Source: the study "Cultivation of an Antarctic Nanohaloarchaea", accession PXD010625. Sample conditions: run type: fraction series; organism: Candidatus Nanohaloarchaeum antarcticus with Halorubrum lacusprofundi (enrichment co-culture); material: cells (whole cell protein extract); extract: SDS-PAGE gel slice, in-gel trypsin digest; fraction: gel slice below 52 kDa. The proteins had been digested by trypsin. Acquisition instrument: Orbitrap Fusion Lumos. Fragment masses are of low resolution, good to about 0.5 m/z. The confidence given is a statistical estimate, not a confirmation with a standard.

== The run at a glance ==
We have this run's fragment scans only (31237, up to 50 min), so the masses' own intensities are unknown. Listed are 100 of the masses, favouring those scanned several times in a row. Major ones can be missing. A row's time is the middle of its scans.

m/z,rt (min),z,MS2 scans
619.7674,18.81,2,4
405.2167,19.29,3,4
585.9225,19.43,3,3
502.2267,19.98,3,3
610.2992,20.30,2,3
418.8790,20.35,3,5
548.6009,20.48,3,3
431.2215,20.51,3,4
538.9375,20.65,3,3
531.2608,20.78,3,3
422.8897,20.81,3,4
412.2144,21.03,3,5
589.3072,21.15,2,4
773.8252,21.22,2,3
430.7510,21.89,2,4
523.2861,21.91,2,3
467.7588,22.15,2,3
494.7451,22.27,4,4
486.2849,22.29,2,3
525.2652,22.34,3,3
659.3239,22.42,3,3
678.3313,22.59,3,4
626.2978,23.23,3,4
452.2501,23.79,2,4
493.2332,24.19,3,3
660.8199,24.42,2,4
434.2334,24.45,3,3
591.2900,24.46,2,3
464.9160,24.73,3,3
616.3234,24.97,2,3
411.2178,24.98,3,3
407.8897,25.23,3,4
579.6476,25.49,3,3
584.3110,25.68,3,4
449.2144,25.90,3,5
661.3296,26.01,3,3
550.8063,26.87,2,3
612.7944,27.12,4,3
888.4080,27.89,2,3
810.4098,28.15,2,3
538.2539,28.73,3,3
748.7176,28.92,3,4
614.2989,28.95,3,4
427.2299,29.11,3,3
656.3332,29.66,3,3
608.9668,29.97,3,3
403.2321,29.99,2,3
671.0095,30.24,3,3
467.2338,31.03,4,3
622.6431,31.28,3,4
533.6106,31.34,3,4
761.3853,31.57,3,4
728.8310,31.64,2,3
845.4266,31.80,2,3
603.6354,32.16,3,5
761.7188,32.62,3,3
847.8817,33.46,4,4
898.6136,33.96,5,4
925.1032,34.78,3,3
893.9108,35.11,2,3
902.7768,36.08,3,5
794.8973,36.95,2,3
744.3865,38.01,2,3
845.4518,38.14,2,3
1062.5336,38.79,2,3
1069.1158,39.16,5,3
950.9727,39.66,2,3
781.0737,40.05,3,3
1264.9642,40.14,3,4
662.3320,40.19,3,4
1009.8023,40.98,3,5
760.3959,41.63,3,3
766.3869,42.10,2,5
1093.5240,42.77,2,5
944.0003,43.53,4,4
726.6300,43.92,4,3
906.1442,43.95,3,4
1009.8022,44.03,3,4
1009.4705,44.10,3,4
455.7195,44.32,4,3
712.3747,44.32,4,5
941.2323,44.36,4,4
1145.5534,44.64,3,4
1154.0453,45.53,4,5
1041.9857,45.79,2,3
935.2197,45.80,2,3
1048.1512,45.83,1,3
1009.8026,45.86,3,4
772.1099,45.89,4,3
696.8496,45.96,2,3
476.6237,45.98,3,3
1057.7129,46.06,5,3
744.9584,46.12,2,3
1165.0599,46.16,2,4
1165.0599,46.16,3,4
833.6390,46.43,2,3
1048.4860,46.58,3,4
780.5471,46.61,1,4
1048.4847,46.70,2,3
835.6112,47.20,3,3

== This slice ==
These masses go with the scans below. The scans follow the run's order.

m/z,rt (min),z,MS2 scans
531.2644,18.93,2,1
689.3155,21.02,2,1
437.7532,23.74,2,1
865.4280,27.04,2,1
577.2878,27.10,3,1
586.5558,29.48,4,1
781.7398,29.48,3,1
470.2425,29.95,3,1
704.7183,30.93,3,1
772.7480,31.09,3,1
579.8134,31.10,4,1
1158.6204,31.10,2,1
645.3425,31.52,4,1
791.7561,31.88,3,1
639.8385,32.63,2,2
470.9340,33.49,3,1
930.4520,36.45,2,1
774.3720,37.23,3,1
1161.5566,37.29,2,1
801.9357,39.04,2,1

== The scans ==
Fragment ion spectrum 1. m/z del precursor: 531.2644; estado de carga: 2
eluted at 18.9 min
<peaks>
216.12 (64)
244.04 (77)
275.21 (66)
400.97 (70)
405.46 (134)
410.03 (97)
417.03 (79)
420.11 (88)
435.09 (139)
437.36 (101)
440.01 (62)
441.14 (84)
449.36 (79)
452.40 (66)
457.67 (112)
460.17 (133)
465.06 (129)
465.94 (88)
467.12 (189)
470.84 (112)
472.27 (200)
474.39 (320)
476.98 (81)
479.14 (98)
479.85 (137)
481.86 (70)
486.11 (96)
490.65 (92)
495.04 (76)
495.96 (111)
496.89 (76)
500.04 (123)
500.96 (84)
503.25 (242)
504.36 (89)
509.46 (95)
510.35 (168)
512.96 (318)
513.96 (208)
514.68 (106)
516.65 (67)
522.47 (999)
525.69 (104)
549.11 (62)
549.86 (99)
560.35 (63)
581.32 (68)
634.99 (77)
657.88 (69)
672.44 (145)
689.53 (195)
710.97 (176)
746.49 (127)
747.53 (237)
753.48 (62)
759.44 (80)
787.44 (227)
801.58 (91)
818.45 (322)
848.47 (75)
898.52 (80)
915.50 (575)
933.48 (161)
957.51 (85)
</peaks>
Top hit: no reliable match

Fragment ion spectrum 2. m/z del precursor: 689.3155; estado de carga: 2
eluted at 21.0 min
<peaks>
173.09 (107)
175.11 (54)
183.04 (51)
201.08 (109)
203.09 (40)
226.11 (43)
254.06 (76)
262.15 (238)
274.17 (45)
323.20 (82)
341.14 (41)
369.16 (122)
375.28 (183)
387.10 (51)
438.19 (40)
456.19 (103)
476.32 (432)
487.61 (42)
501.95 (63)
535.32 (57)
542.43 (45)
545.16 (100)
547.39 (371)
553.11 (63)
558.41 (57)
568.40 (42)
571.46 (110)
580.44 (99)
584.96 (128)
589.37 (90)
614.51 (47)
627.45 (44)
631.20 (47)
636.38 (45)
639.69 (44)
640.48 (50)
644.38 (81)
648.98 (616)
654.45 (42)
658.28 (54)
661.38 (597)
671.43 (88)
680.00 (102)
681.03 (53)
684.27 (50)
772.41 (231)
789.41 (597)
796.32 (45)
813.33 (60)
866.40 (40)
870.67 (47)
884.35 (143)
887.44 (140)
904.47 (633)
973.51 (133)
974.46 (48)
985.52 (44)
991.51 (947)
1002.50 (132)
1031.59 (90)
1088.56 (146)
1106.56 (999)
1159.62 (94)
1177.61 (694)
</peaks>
Top hit: EAADSDQNATISR, probability 99%
Peak labels:
mz,ion
1106.56,y10
991.51,y9
1177.61,y11
904.47,y8
661.38,y6
789.41,y7
476.32,y4
547.39,y5
262.15,y2
772.41,y7-NH3
375.28,y3
1088.56,y10-H2O or a11
884.35,b9-H2O
887.44,y8-NH3
973.51,y9-H2O
369.16,b4-H2O
201.08,b2
173.09,a2
456.19,b5-H2O
580.44,y11-H2O^2
1159.62,y11-H2O
589.37,y11^2 or b6
644.38,y6-NH3
254.06,b3-H2O
813.33,b8-H2O
175.11,y1
387.10,b4
183.04,b2-H2O
985.52,b10-H2O

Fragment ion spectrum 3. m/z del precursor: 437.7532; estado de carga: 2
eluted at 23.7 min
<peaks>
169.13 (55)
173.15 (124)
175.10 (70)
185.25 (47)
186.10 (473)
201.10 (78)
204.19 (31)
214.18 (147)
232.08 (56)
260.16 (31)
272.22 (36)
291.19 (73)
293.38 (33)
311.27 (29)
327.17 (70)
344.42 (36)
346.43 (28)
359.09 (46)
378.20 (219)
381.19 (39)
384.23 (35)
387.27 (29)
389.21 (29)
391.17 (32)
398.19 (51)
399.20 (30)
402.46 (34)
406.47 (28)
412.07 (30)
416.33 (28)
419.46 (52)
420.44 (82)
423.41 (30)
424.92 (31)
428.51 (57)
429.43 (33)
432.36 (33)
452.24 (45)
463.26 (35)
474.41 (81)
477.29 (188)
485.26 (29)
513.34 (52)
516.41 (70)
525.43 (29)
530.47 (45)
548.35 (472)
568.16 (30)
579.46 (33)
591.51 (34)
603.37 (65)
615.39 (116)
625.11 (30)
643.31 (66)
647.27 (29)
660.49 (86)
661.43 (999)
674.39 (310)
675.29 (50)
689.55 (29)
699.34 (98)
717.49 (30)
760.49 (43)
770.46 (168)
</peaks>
Top hit: NVIAVSSGK, probability 99%
Peak labels:
mz,ion
661.43,y7
186.10,a2
548.35,y6
378.20,y4
477.29,y5
214.18,b2
291.19,y3
327.17,b3
398.19,b4
760.49,y8
381.19,b4-NH3
204.19,y2

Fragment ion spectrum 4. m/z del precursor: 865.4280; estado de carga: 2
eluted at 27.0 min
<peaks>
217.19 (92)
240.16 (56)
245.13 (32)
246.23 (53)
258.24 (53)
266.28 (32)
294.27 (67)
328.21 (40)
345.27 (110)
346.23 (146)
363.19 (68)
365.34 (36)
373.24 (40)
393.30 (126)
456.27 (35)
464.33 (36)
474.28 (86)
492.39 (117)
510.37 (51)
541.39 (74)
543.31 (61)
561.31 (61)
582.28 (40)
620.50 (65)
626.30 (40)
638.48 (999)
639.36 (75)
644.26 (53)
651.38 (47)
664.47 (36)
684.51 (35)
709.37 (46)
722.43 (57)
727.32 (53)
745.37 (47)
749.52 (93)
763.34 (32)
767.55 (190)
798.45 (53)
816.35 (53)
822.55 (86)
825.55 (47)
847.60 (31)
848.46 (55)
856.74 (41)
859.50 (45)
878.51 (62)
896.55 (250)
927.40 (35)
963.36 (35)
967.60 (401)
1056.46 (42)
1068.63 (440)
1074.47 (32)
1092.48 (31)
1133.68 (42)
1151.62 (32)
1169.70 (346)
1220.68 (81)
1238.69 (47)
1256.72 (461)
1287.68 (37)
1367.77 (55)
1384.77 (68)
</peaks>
Top hit: TDEQSTTAEEPPVVVK, probability 99%
Peak labels:
mz,ion
638.48,y6
1256.72,y12
1068.63,y10
967.60,y9
1169.70,y11
896.55,y8
767.55,y7
346.23,b3
345.27,y3
749.52,y7-H2O
217.19,b2
474.28,b4
639.36,y6 iso1
541.39,y5
1384.77,y13
620.50,y6-H2O
878.51,y8-H2O
543.31,b5-H2O
561.31,b5
644.26,b6-H2O
816.35,b8-H2O
246.23,y2
1238.69,y12-H2O
745.37,b7-H2O
328.21,b3-H2O
963.36,b9
456.27,b4-H2O
1074.47,b10-H2O
1151.62,y11-H2O
763.34,b7
1092.48,b10

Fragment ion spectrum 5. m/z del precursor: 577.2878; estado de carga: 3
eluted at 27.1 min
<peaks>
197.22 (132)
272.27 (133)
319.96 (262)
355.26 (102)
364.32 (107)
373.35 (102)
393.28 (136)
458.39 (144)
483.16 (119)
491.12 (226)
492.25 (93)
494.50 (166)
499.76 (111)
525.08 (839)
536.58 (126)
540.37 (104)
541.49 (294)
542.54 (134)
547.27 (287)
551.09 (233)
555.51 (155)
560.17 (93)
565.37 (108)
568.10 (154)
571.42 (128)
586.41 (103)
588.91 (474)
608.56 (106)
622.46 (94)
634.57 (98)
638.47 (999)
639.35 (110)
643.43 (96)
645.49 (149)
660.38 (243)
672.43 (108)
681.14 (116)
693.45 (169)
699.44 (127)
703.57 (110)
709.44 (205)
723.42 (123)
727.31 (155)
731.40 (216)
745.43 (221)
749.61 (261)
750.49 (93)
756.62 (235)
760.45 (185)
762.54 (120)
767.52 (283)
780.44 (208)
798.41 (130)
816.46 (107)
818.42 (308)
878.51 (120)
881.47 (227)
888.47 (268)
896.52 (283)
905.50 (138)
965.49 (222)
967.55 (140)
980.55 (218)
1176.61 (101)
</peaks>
Same neutral mass as scan 4, at another charge and at about the same time. The peaks in common include that scan's y5, y6, y7, y8 and y9.
Top hit: TDEQSTTAEEPPVVVK, probability 90%
Peak labels:
mz,ion
638.47,y6
541.49,y5
767.52,y7
896.52,y8
319.96,y6^2
745.43,b7-H2O
967.55,y9
542.54,y5 iso1
571.42,p-H2O^3
639.35,y6 iso1
586.41,b11-H2O^2

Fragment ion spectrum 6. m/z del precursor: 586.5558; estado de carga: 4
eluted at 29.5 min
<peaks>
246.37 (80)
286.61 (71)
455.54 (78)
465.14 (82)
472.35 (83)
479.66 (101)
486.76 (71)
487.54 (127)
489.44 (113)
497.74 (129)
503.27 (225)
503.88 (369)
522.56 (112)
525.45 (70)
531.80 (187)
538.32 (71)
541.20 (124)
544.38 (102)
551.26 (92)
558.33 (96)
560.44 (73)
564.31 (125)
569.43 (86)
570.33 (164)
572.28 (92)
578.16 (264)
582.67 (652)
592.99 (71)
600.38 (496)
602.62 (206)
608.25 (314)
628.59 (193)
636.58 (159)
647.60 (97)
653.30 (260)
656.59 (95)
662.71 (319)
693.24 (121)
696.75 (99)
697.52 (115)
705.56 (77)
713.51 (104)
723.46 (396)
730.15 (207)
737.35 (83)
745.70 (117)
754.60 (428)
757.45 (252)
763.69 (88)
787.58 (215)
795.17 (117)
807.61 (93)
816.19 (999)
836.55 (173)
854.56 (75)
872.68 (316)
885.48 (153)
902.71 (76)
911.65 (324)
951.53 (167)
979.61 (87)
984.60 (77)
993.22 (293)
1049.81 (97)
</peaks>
Top hit: LRDSQLGDDRVHDISNYIVK, probability 99%
Peak labels:
mz,ion
816.19,y14^2
600.38,b5
754.60,b13^2
723.46,y6
911.65,b16^2
662.71,b17^3
872.68,y15^2
608.25,b16^3
993.22,b17^2
787.58,y13^2
730.15,y12^2
628.59,b11^2
836.55,y7
951.53,y8
885.48,b8
713.51,b6
1049.81,b18^2
472.35,b4
246.37,y2
705.56,y6-H2O
902.71,b16-H2O^2
854.56,b15^2
525.45,y13^3

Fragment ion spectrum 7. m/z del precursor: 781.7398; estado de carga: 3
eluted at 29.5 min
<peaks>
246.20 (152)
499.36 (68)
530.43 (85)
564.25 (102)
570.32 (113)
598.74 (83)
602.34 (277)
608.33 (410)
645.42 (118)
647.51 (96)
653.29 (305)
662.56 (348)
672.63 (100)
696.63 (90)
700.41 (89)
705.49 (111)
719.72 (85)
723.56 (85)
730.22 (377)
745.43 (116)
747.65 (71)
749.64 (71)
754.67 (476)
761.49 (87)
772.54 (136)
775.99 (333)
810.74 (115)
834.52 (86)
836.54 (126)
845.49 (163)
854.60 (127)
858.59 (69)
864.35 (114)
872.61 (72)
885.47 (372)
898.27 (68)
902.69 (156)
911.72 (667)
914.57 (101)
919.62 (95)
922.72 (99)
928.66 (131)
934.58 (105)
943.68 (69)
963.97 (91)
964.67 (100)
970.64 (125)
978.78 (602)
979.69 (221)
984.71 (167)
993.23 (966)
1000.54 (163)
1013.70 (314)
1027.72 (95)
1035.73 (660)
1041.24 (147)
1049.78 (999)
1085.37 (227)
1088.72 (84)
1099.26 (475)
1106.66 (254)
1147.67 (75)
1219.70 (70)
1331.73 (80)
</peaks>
Same neutral mass as scan 6, at another charge and at about the same time. The peaks in common include scan 6's b17^2, b17^3, b18^2, y2, y6, y7, y12^2 and y15^2.
Top hit: LRDSQLGDDRVHDISNYIVK, probability 99%
Peak labels:
mz,ion
1049.78,b18^2
993.23,b17^2
911.72,b16^2
754.67,b13^2
1099.26,b19^2
608.33,b16^3
730.22,y12^2
885.47,b8
662.56,b17^3
775.99,p-H2O^3
1106.66,y19-H2O^2
1000.54,b9
845.49,b15-H2O^2
902.69,b16-H2O^2
246.20,y2
854.60,b15^2
836.54,y7
745.43,b13-H2O^2
810.74,b14^2
705.49,y6-H2O
934.58,y8-NH3
672.63,y11^2
700.41,b18^3
723.56,y6
1088.72,y9
872.61,y15^2

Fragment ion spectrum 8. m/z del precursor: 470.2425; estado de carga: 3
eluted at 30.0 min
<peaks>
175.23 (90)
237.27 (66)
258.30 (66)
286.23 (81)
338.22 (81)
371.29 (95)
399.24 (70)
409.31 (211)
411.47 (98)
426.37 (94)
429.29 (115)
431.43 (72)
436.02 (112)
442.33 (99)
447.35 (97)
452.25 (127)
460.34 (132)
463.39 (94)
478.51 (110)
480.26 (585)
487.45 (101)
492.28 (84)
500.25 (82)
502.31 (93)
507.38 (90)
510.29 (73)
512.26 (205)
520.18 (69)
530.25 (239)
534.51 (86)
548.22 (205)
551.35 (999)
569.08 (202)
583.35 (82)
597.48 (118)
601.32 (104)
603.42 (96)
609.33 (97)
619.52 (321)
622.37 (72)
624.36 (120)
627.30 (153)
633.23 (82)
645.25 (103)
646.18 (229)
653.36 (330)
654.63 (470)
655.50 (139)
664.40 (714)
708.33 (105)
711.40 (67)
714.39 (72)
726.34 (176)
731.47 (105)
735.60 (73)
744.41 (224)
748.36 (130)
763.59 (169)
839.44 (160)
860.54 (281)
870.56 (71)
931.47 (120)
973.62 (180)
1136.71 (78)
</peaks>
Top hit: no reliable match

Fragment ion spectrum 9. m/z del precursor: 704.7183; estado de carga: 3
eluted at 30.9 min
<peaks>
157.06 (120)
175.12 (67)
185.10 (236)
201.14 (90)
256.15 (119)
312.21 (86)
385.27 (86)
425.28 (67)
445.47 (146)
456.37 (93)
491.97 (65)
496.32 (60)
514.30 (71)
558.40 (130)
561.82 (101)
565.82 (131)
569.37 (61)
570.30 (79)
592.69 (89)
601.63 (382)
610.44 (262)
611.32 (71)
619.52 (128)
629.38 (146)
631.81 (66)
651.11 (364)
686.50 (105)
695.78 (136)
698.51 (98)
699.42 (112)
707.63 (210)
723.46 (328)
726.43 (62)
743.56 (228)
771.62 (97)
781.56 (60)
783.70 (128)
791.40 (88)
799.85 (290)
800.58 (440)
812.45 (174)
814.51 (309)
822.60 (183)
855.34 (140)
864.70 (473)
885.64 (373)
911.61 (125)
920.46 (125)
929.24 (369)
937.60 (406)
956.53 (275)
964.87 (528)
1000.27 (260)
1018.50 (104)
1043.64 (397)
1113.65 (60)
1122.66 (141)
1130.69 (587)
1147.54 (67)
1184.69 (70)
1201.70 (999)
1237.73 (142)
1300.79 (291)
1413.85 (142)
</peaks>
Top hit: LAAEEGQLVASSAAANAIAAKR, probability 99%
Peak labels:
mz,ion
1201.70,y13
1130.69,y12
964.87,y20^2
864.70,y18^2
1043.64,y11
601.63,y13^2
885.64,y9
929.24,y19^2
651.11,y14^2
814.51,y8
1300.79,y14
799.85,y17^2
956.53,y10
1000.27,y21^2
185.10,b2
743.56,y7
707.63,y15^2
812.45,b8
629.38,y6
445.47,y4
1413.85,y15
565.82,y12^2
558.40,y5
911.61,b9
157.06,y1-H2O or a2
256.15,b3
699.42,b7
771.62,y16^2
456.37,b9^2
385.27,b4
514.30,b5
1184.69,y13-NH3
175.12,y1
491.97,b10^2
726.43,y7-NH3
496.32,b5-H2O
1113.65,y12-NH3

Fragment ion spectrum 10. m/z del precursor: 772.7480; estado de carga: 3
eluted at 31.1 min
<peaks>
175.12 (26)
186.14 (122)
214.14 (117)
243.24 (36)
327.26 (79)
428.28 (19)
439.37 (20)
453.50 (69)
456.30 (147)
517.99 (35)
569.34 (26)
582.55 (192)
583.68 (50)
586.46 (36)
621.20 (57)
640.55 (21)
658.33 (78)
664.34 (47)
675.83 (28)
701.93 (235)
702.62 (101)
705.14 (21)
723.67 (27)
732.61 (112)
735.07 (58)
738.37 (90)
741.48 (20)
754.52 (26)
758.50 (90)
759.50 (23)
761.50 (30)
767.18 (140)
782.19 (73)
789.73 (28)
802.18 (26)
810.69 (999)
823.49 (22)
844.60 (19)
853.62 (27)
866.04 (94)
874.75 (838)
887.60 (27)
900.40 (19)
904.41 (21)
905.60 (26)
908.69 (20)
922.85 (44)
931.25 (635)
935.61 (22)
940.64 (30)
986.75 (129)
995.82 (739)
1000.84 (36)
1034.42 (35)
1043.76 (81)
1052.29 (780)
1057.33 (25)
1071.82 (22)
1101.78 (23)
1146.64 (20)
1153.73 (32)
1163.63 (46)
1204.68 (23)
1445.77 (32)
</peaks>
Top hit: NVLEIKGVNADEEYRGQLLR, probability 99%
Peak labels:
mz,ion
810.69,y14^2
874.75,y15^2
1052.29,y18^2
995.82,y17^2
931.25,y16^2
701.93,y18^3
582.55,y9^2
456.30,b4
767.18,p-H2O^3
986.75,y17-H2O^2
186.14,a2
214.14,b2
732.61,y12^2
866.04,b15^2
327.26,b3
782.19,y13^2
453.50,y7^2
1163.63,y9
586.46,y5
517.99,y8^2
1034.42,y8
1445.77,y12-H2O
1153.73,b11
887.60,y7-H2O
853.62,b8
905.60,y7
175.12,y1
754.52,b7
1101.78,y19^2
1071.82,b19^2
1146.64,y9-NH3

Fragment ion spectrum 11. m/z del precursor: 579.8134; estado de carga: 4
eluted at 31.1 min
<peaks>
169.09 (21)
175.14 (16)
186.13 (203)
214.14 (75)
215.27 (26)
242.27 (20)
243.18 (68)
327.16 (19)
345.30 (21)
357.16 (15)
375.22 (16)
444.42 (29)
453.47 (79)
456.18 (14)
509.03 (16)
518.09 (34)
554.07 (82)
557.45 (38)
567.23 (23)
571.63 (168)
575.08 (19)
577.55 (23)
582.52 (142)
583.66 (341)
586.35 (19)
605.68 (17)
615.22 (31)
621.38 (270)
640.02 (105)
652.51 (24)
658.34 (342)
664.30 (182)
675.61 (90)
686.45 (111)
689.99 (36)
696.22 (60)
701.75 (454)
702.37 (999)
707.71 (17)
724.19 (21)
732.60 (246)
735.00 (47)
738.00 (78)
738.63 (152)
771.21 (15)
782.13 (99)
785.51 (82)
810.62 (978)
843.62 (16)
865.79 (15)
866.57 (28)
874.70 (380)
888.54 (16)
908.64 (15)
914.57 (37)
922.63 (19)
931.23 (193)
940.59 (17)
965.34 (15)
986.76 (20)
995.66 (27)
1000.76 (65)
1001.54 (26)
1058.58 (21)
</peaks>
Same neutral mass as scan 10, at another charge and at about the same time. Recurring here: that scan's y9^2, y12^2, y13^2, y14^2, y15^2, y16^2, y17^2 and y18^3.
Top hit: NVLEIKGVNADEEYRGQLLR, probability 99%
Peak labels:
mz,ion
810.62,y14^2
701.75,y18^3
874.70,y15^2
583.66,y15^3
621.38,y16^3
732.60,y12^2
186.13,a2
931.23,y16^2
664.30,y17^3
582.52,y9^2
640.02,y10^2
782.13,y13^2
675.61,y11^2
453.47,y7^2
214.14,b2
995.66,y17^2

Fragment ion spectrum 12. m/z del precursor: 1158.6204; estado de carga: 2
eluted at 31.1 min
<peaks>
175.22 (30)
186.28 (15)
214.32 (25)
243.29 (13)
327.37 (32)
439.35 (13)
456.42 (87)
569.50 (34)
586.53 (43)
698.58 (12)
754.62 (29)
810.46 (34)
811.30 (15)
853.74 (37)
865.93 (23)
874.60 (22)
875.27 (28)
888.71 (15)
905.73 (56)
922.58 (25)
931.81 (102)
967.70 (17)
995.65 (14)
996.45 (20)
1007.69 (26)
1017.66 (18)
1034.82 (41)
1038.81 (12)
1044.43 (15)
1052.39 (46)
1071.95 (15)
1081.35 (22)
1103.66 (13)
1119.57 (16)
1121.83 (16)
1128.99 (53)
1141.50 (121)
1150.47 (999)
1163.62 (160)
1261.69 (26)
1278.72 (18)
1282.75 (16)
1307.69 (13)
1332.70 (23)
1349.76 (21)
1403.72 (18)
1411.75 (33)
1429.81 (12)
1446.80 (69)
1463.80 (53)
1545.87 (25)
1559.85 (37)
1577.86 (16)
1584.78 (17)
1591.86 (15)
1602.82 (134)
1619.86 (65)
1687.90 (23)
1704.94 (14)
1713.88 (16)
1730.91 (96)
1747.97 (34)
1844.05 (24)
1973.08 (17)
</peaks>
The same neutral mass as scan 11, in a different charge state and at about the same time. The peaks in common include that scan's b2, y14^2 and y15^2.
Top hit: NVLEIKGVNADEEYRGQLLR, probability 99%
Peak labels:
mz,ion
1163.62,y9
1602.82,y14-NH3
1730.91,b15
456.42,b4
1446.80,y12-NH3
1619.86,y14
905.73,y7
1463.80,y12
1052.39,y18^2
586.53,y5
1034.82,y8
853.74,b8
810.46,y14^2
1747.97,y15
1411.75,b13
327.37,b3
175.22,y1
754.62,b7
1261.69,y10-NH3
1545.87,y13-NH3
214.32,b2
1844.05,y16-NH3
1332.70,y11-NH3
874.60,y15^2
1349.76,y11
1038.81,b10

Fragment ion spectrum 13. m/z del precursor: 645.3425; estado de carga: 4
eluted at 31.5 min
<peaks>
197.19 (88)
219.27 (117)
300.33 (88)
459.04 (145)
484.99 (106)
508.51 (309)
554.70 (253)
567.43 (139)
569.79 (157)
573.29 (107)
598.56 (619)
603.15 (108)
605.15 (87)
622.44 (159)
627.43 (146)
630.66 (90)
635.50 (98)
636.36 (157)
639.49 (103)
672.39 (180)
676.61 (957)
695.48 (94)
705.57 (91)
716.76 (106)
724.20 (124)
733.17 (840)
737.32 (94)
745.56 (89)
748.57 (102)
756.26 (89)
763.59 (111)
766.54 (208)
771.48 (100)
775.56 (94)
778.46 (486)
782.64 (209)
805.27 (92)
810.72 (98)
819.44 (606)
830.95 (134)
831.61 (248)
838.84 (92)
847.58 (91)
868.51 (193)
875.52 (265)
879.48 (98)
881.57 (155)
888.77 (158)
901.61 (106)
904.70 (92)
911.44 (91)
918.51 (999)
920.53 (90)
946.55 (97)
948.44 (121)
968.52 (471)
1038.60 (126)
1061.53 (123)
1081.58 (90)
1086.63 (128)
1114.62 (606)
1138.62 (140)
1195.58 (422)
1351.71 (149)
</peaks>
Top hit: FVAERTDVPVIGVGGISDAKGAYEK, probability 99%
Peak labels:
mz,ion
918.51,b8
676.61,y14^2
733.17,y15^2
598.56,y12^2
1114.62,b10
819.44,b7
778.46,y23^3
968.52,y9
1195.58,y12
508.51,b9^2
782.64,y16^2
766.54,y7
569.79,y11^2
881.57,y8
1351.71,y14
1138.62,y11
567.43,y5
830.95,y17^2
1086.63,a10
219.27,a2
484.99,y9^2
695.48,y6
1081.58,y10

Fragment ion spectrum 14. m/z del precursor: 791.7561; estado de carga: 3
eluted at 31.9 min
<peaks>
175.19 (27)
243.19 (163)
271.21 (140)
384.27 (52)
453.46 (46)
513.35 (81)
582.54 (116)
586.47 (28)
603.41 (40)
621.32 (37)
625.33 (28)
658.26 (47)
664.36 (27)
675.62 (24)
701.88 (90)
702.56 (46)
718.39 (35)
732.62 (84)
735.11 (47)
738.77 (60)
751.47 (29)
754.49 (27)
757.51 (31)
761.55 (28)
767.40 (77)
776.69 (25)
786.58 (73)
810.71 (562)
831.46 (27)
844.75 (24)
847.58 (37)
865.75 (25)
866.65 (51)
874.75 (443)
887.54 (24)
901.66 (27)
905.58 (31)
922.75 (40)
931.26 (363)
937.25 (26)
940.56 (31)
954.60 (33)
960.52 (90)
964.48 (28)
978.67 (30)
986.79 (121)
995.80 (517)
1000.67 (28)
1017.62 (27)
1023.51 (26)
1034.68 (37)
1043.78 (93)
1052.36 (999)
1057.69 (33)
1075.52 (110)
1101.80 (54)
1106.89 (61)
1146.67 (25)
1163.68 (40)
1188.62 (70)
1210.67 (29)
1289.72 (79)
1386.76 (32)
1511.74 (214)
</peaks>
Compared with scan 12, the neutral mass is about 57.02 Da heavier. Shared peaks include scan 12's y1, y5, y7, y9, y14^2, y15^2 and y18^2. Moved by the same mass: that scan's b2 to 271.21, b4 to 513.35.
Top hit: [Carbamidomethyl]-NVLEIKGVNADEEYRGQLLR, probability 85%
Peak labels:
mz,ion
1052.36,y18^2
810.71,y14^2
995.80,y17^2
874.75,y15^2
931.26,y16^2
243.19,a2
271.21,b2
986.79,y17-H2O^2 or b17^2
582.54,y9^2
1043.78,b18^2
701.88,y18^3
732.62,y12^2
513.35,b4
1101.80,y19^2
453.46,y7^2
1163.68,y9
905.58,y7
1210.67,b11
586.47,y5
175.19,y1
1017.62,y8-NH3
754.49,b6
1146.67,y9-NH3
675.62,y11^2
887.54,y7-H2O

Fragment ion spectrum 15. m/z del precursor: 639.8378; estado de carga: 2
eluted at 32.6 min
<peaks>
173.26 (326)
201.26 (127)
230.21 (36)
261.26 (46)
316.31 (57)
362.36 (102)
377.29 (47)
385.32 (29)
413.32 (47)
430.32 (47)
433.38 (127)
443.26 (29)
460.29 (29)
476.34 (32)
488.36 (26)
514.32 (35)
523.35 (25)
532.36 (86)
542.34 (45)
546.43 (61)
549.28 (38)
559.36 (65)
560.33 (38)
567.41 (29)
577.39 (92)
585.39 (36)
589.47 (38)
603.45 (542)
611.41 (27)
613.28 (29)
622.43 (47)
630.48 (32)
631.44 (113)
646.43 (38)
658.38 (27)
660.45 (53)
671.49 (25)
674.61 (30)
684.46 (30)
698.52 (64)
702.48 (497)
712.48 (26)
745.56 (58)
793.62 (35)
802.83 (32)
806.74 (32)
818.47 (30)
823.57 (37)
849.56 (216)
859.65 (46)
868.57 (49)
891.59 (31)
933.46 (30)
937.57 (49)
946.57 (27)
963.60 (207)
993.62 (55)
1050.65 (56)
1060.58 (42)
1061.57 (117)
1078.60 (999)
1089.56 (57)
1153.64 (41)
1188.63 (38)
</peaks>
Top hit: TVDNFVGLATGGK, probability 99%
Peak labels:
mz,ion
1078.60,y11
603.45,y7
702.48,y8
173.26,a2
849.56,y9
963.60,y10
201.26,b2
433.38,y5
1061.57,y11-NH3
362.36,y4
577.39,b5
559.36,b5-H2O
546.43,y6
316.31,b3
430.32,b4
413.32,b4-NH3
261.26,y3
1060.58,y11-H2O
549.28,a5
589.47,y12^2
585.39,y7-H2O
684.46,y8-H2O
658.38,b6-H2O
946.57,y10-NH3

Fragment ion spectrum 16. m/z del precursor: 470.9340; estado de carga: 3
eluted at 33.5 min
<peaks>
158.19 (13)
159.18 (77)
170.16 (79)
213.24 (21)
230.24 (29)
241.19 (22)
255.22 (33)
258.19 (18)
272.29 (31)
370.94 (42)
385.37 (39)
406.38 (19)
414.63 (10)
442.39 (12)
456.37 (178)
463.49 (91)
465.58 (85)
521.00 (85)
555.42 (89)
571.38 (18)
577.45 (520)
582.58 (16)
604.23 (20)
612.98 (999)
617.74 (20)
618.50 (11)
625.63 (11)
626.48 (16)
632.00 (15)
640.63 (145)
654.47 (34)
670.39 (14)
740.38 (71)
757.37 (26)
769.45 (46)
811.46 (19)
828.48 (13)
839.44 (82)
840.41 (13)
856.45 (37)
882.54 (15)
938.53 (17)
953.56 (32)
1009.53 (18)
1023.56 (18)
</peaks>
Top hit: WALDRDVVALPR, probability 99%
Peak labels:
mz,ion
612.98,y11^2
577.45,y10^2
456.37,y4
463.49,y8^2
555.42,y5
521.00,y9^2
839.44,b7-NH3
740.38,b6-NH3
769.45,y7
856.45,b7
654.47,y6
255.22,y2-NH3
272.29,y2
230.24,a2
757.37,b6
258.19,b2
840.41,b7-NH3 iso1

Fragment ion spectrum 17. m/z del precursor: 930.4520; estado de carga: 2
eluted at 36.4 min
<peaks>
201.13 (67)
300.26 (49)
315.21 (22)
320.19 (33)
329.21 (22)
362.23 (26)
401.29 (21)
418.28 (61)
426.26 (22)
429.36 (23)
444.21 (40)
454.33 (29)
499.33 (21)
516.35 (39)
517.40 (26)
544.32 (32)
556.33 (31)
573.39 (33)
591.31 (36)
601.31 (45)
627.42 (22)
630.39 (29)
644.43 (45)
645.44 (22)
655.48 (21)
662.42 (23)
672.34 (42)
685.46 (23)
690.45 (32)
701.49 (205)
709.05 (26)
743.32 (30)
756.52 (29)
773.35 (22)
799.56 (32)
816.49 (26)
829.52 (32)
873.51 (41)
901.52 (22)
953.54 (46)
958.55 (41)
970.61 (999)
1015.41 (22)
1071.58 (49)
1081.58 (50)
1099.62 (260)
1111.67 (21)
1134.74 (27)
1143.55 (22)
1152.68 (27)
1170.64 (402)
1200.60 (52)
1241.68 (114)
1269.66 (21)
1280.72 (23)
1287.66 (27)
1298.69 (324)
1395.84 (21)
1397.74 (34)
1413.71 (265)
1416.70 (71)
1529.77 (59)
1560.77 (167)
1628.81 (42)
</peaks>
Top hit: EAVFDGAAEPGDALVGWR, probability 99%
Peak labels:
mz,ion
970.61,y9
1170.64,y11
1298.69,y13
1413.71,y14
1099.62,y10
701.49,y6
1560.77,y15
1241.68,y12
201.13,b2
418.28,y3
1081.58,y10-H2O
300.26,b3
953.54,y9-NH3
601.31,b6-H2O
672.34,b7-H2O
873.51,y8
591.31,a6
544.32,b5-H2O
690.45,b7
743.32,b8-H2O
630.39,y5
1152.68,y11-H2O
816.49,y7
662.42,a7
1280.72,y13-H2O
429.36,b4-H2O
401.29,y3-NH3
499.33,y4-H2O

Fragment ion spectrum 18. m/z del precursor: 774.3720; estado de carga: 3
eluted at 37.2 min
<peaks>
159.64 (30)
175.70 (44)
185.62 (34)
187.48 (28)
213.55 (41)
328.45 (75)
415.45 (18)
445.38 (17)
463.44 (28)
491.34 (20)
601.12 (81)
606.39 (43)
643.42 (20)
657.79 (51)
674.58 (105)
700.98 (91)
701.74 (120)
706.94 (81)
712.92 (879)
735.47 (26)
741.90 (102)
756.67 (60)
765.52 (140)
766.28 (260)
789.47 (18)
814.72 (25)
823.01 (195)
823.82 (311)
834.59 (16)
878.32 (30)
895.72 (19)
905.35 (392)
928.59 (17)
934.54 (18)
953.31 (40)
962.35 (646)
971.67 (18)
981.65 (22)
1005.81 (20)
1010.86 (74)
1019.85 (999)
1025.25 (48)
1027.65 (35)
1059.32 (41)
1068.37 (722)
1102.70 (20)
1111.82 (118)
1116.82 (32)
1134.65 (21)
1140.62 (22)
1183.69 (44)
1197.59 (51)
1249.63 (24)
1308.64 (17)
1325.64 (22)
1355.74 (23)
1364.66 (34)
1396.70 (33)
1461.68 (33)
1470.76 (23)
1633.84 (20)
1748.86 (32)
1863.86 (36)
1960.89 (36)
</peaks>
Top hit: VSPDDYDESIGVVRDWVVDR, probability 99%
Peak labels:
mz,ion
1019.85,y17^2
1068.37,y18^2
962.35,y16^2
823.01,y14^2
765.52,y13^2
1111.82,y19^2
674.58,y5 or y17-NH3^3
700.98,y12^2
601.12,y10^2
1183.69,y10-NH3
1027.65,y8-NH3
1102.70,y19-H2O^2
789.47,y6

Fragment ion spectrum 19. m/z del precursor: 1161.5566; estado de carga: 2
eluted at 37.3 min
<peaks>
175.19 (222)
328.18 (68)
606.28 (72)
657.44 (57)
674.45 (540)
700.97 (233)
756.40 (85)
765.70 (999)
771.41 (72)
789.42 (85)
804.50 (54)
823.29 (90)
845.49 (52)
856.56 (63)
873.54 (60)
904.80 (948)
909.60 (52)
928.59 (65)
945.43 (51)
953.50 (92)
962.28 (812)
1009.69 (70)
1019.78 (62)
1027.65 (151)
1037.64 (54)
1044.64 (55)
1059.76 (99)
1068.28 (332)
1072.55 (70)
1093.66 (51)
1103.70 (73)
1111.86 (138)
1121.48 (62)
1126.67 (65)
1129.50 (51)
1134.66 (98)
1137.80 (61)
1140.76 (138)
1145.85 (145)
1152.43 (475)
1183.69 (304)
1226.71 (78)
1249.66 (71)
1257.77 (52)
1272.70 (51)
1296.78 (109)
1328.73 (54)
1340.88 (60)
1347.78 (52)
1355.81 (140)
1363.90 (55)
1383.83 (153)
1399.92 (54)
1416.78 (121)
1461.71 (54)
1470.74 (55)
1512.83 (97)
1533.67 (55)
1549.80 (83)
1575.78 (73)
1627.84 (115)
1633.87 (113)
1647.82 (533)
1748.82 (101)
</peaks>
Top hit: VSPDDYDESIGVVRDWVVDR at M+1, probability 99%
Peak labels:
mz,ion
765.70,y13^2
904.80,y15^2
962.28,y16^2
674.45,y5
1647.82,b15
1152.43,p-H2O^2
1068.28,y18^2
1183.69,y10-NH3
700.97,y12^2
175.19,y1
1383.83,y12-NH3
1027.65,y8-NH3
1111.86,y19^2
1627.84,y14-NH3
1296.78,y11-NH3
1512.83,y13-NH3
823.29,y14^2
789.42,y6
756.40,y13-H2O^2
1103.70,b10-H2O
771.41,y6-H2O
1249.66,a12
1126.67,y9-NH3
928.59,y7-NH3
1019.78,y17^2
1121.48,b10
1044.64,y8
1093.66,a10
945.43,y7

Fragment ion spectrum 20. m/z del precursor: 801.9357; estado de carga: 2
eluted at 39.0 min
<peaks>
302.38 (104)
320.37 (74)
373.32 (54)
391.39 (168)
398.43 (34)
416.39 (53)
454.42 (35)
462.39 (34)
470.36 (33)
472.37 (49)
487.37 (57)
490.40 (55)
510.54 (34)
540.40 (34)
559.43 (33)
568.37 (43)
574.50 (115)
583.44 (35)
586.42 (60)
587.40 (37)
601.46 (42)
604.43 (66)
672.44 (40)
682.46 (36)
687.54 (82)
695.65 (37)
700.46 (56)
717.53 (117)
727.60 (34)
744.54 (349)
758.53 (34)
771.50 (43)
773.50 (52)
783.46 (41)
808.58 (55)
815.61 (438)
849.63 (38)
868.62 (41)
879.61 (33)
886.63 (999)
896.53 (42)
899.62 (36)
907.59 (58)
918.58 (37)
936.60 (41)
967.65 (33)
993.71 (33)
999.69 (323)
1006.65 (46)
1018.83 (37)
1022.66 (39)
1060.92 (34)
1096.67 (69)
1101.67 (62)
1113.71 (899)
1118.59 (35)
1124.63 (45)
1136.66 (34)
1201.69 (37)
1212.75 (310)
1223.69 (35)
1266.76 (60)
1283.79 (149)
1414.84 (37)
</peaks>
Top hit: STMAVNIAAGLSALGAR, probability 99%
Peak labels:
mz,ion
886.63,y10
1113.71,y12
815.61,y9
744.54,y8
999.69,y11
1212.75,y13
391.39,b4
1283.79,y14 or b14-NH3
717.53,b7
574.50,y6
302.38,b3-H2O
687.54,y7
320.37,b3
1096.67,y12-NH3
604.43,b6
586.42,b6-H2O
1266.76,y14-NH3
487.37,y5
700.46,b7-NH3
490.40,b5
373.32,b4-H2O
416.39,y4
472.37,b5-H2O
771.50,b8-NH3
868.62,y10-H2O
1414.84,y15
899.62,b10-NH3
727.60,y8-NH3
398.43,y4-H2O
758.53,y16^2
462.39,a5
470.36,y5-NH3

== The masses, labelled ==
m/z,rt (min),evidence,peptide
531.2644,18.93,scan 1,unassigned
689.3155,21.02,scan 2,EAADSDQNATISR
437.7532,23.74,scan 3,NVIAVSSGK
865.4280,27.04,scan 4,TDEQSTTAEEPPVVVK
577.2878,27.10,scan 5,TDEQSTTAEEPPVVVK
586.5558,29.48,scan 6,LRDSQLGDDRVHDISNYIVK
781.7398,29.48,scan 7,LRDSQLGDDRVHDISNYIVK
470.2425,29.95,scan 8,unassigned
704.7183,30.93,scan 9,LAAEEGQLVASSAAANAIAAKR
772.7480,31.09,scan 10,NVLEIKGVNADEEYRGQLLR
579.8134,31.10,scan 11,NVLEIKGVNADEEYRGQLLR
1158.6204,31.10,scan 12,NVLEIKGVNADEEYRGQLLR
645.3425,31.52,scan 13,FVAERTDVPVIGVGGISDAKGAYEK
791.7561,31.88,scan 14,[Carbamidomethyl]-NVLEIKGVNADEEYRGQLLR
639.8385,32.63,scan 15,TVDNFVGLATGGK
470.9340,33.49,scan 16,WALDRDVVALPR
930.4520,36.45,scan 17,EAVFDGAAEPGDALVGWR
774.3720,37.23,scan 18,VSPDDYDESIGVVRDWVVDR
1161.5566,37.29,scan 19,VSPDDYDESIGVVRDWVVDR at M+1
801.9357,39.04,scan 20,STMAVNIAAGLSALGAR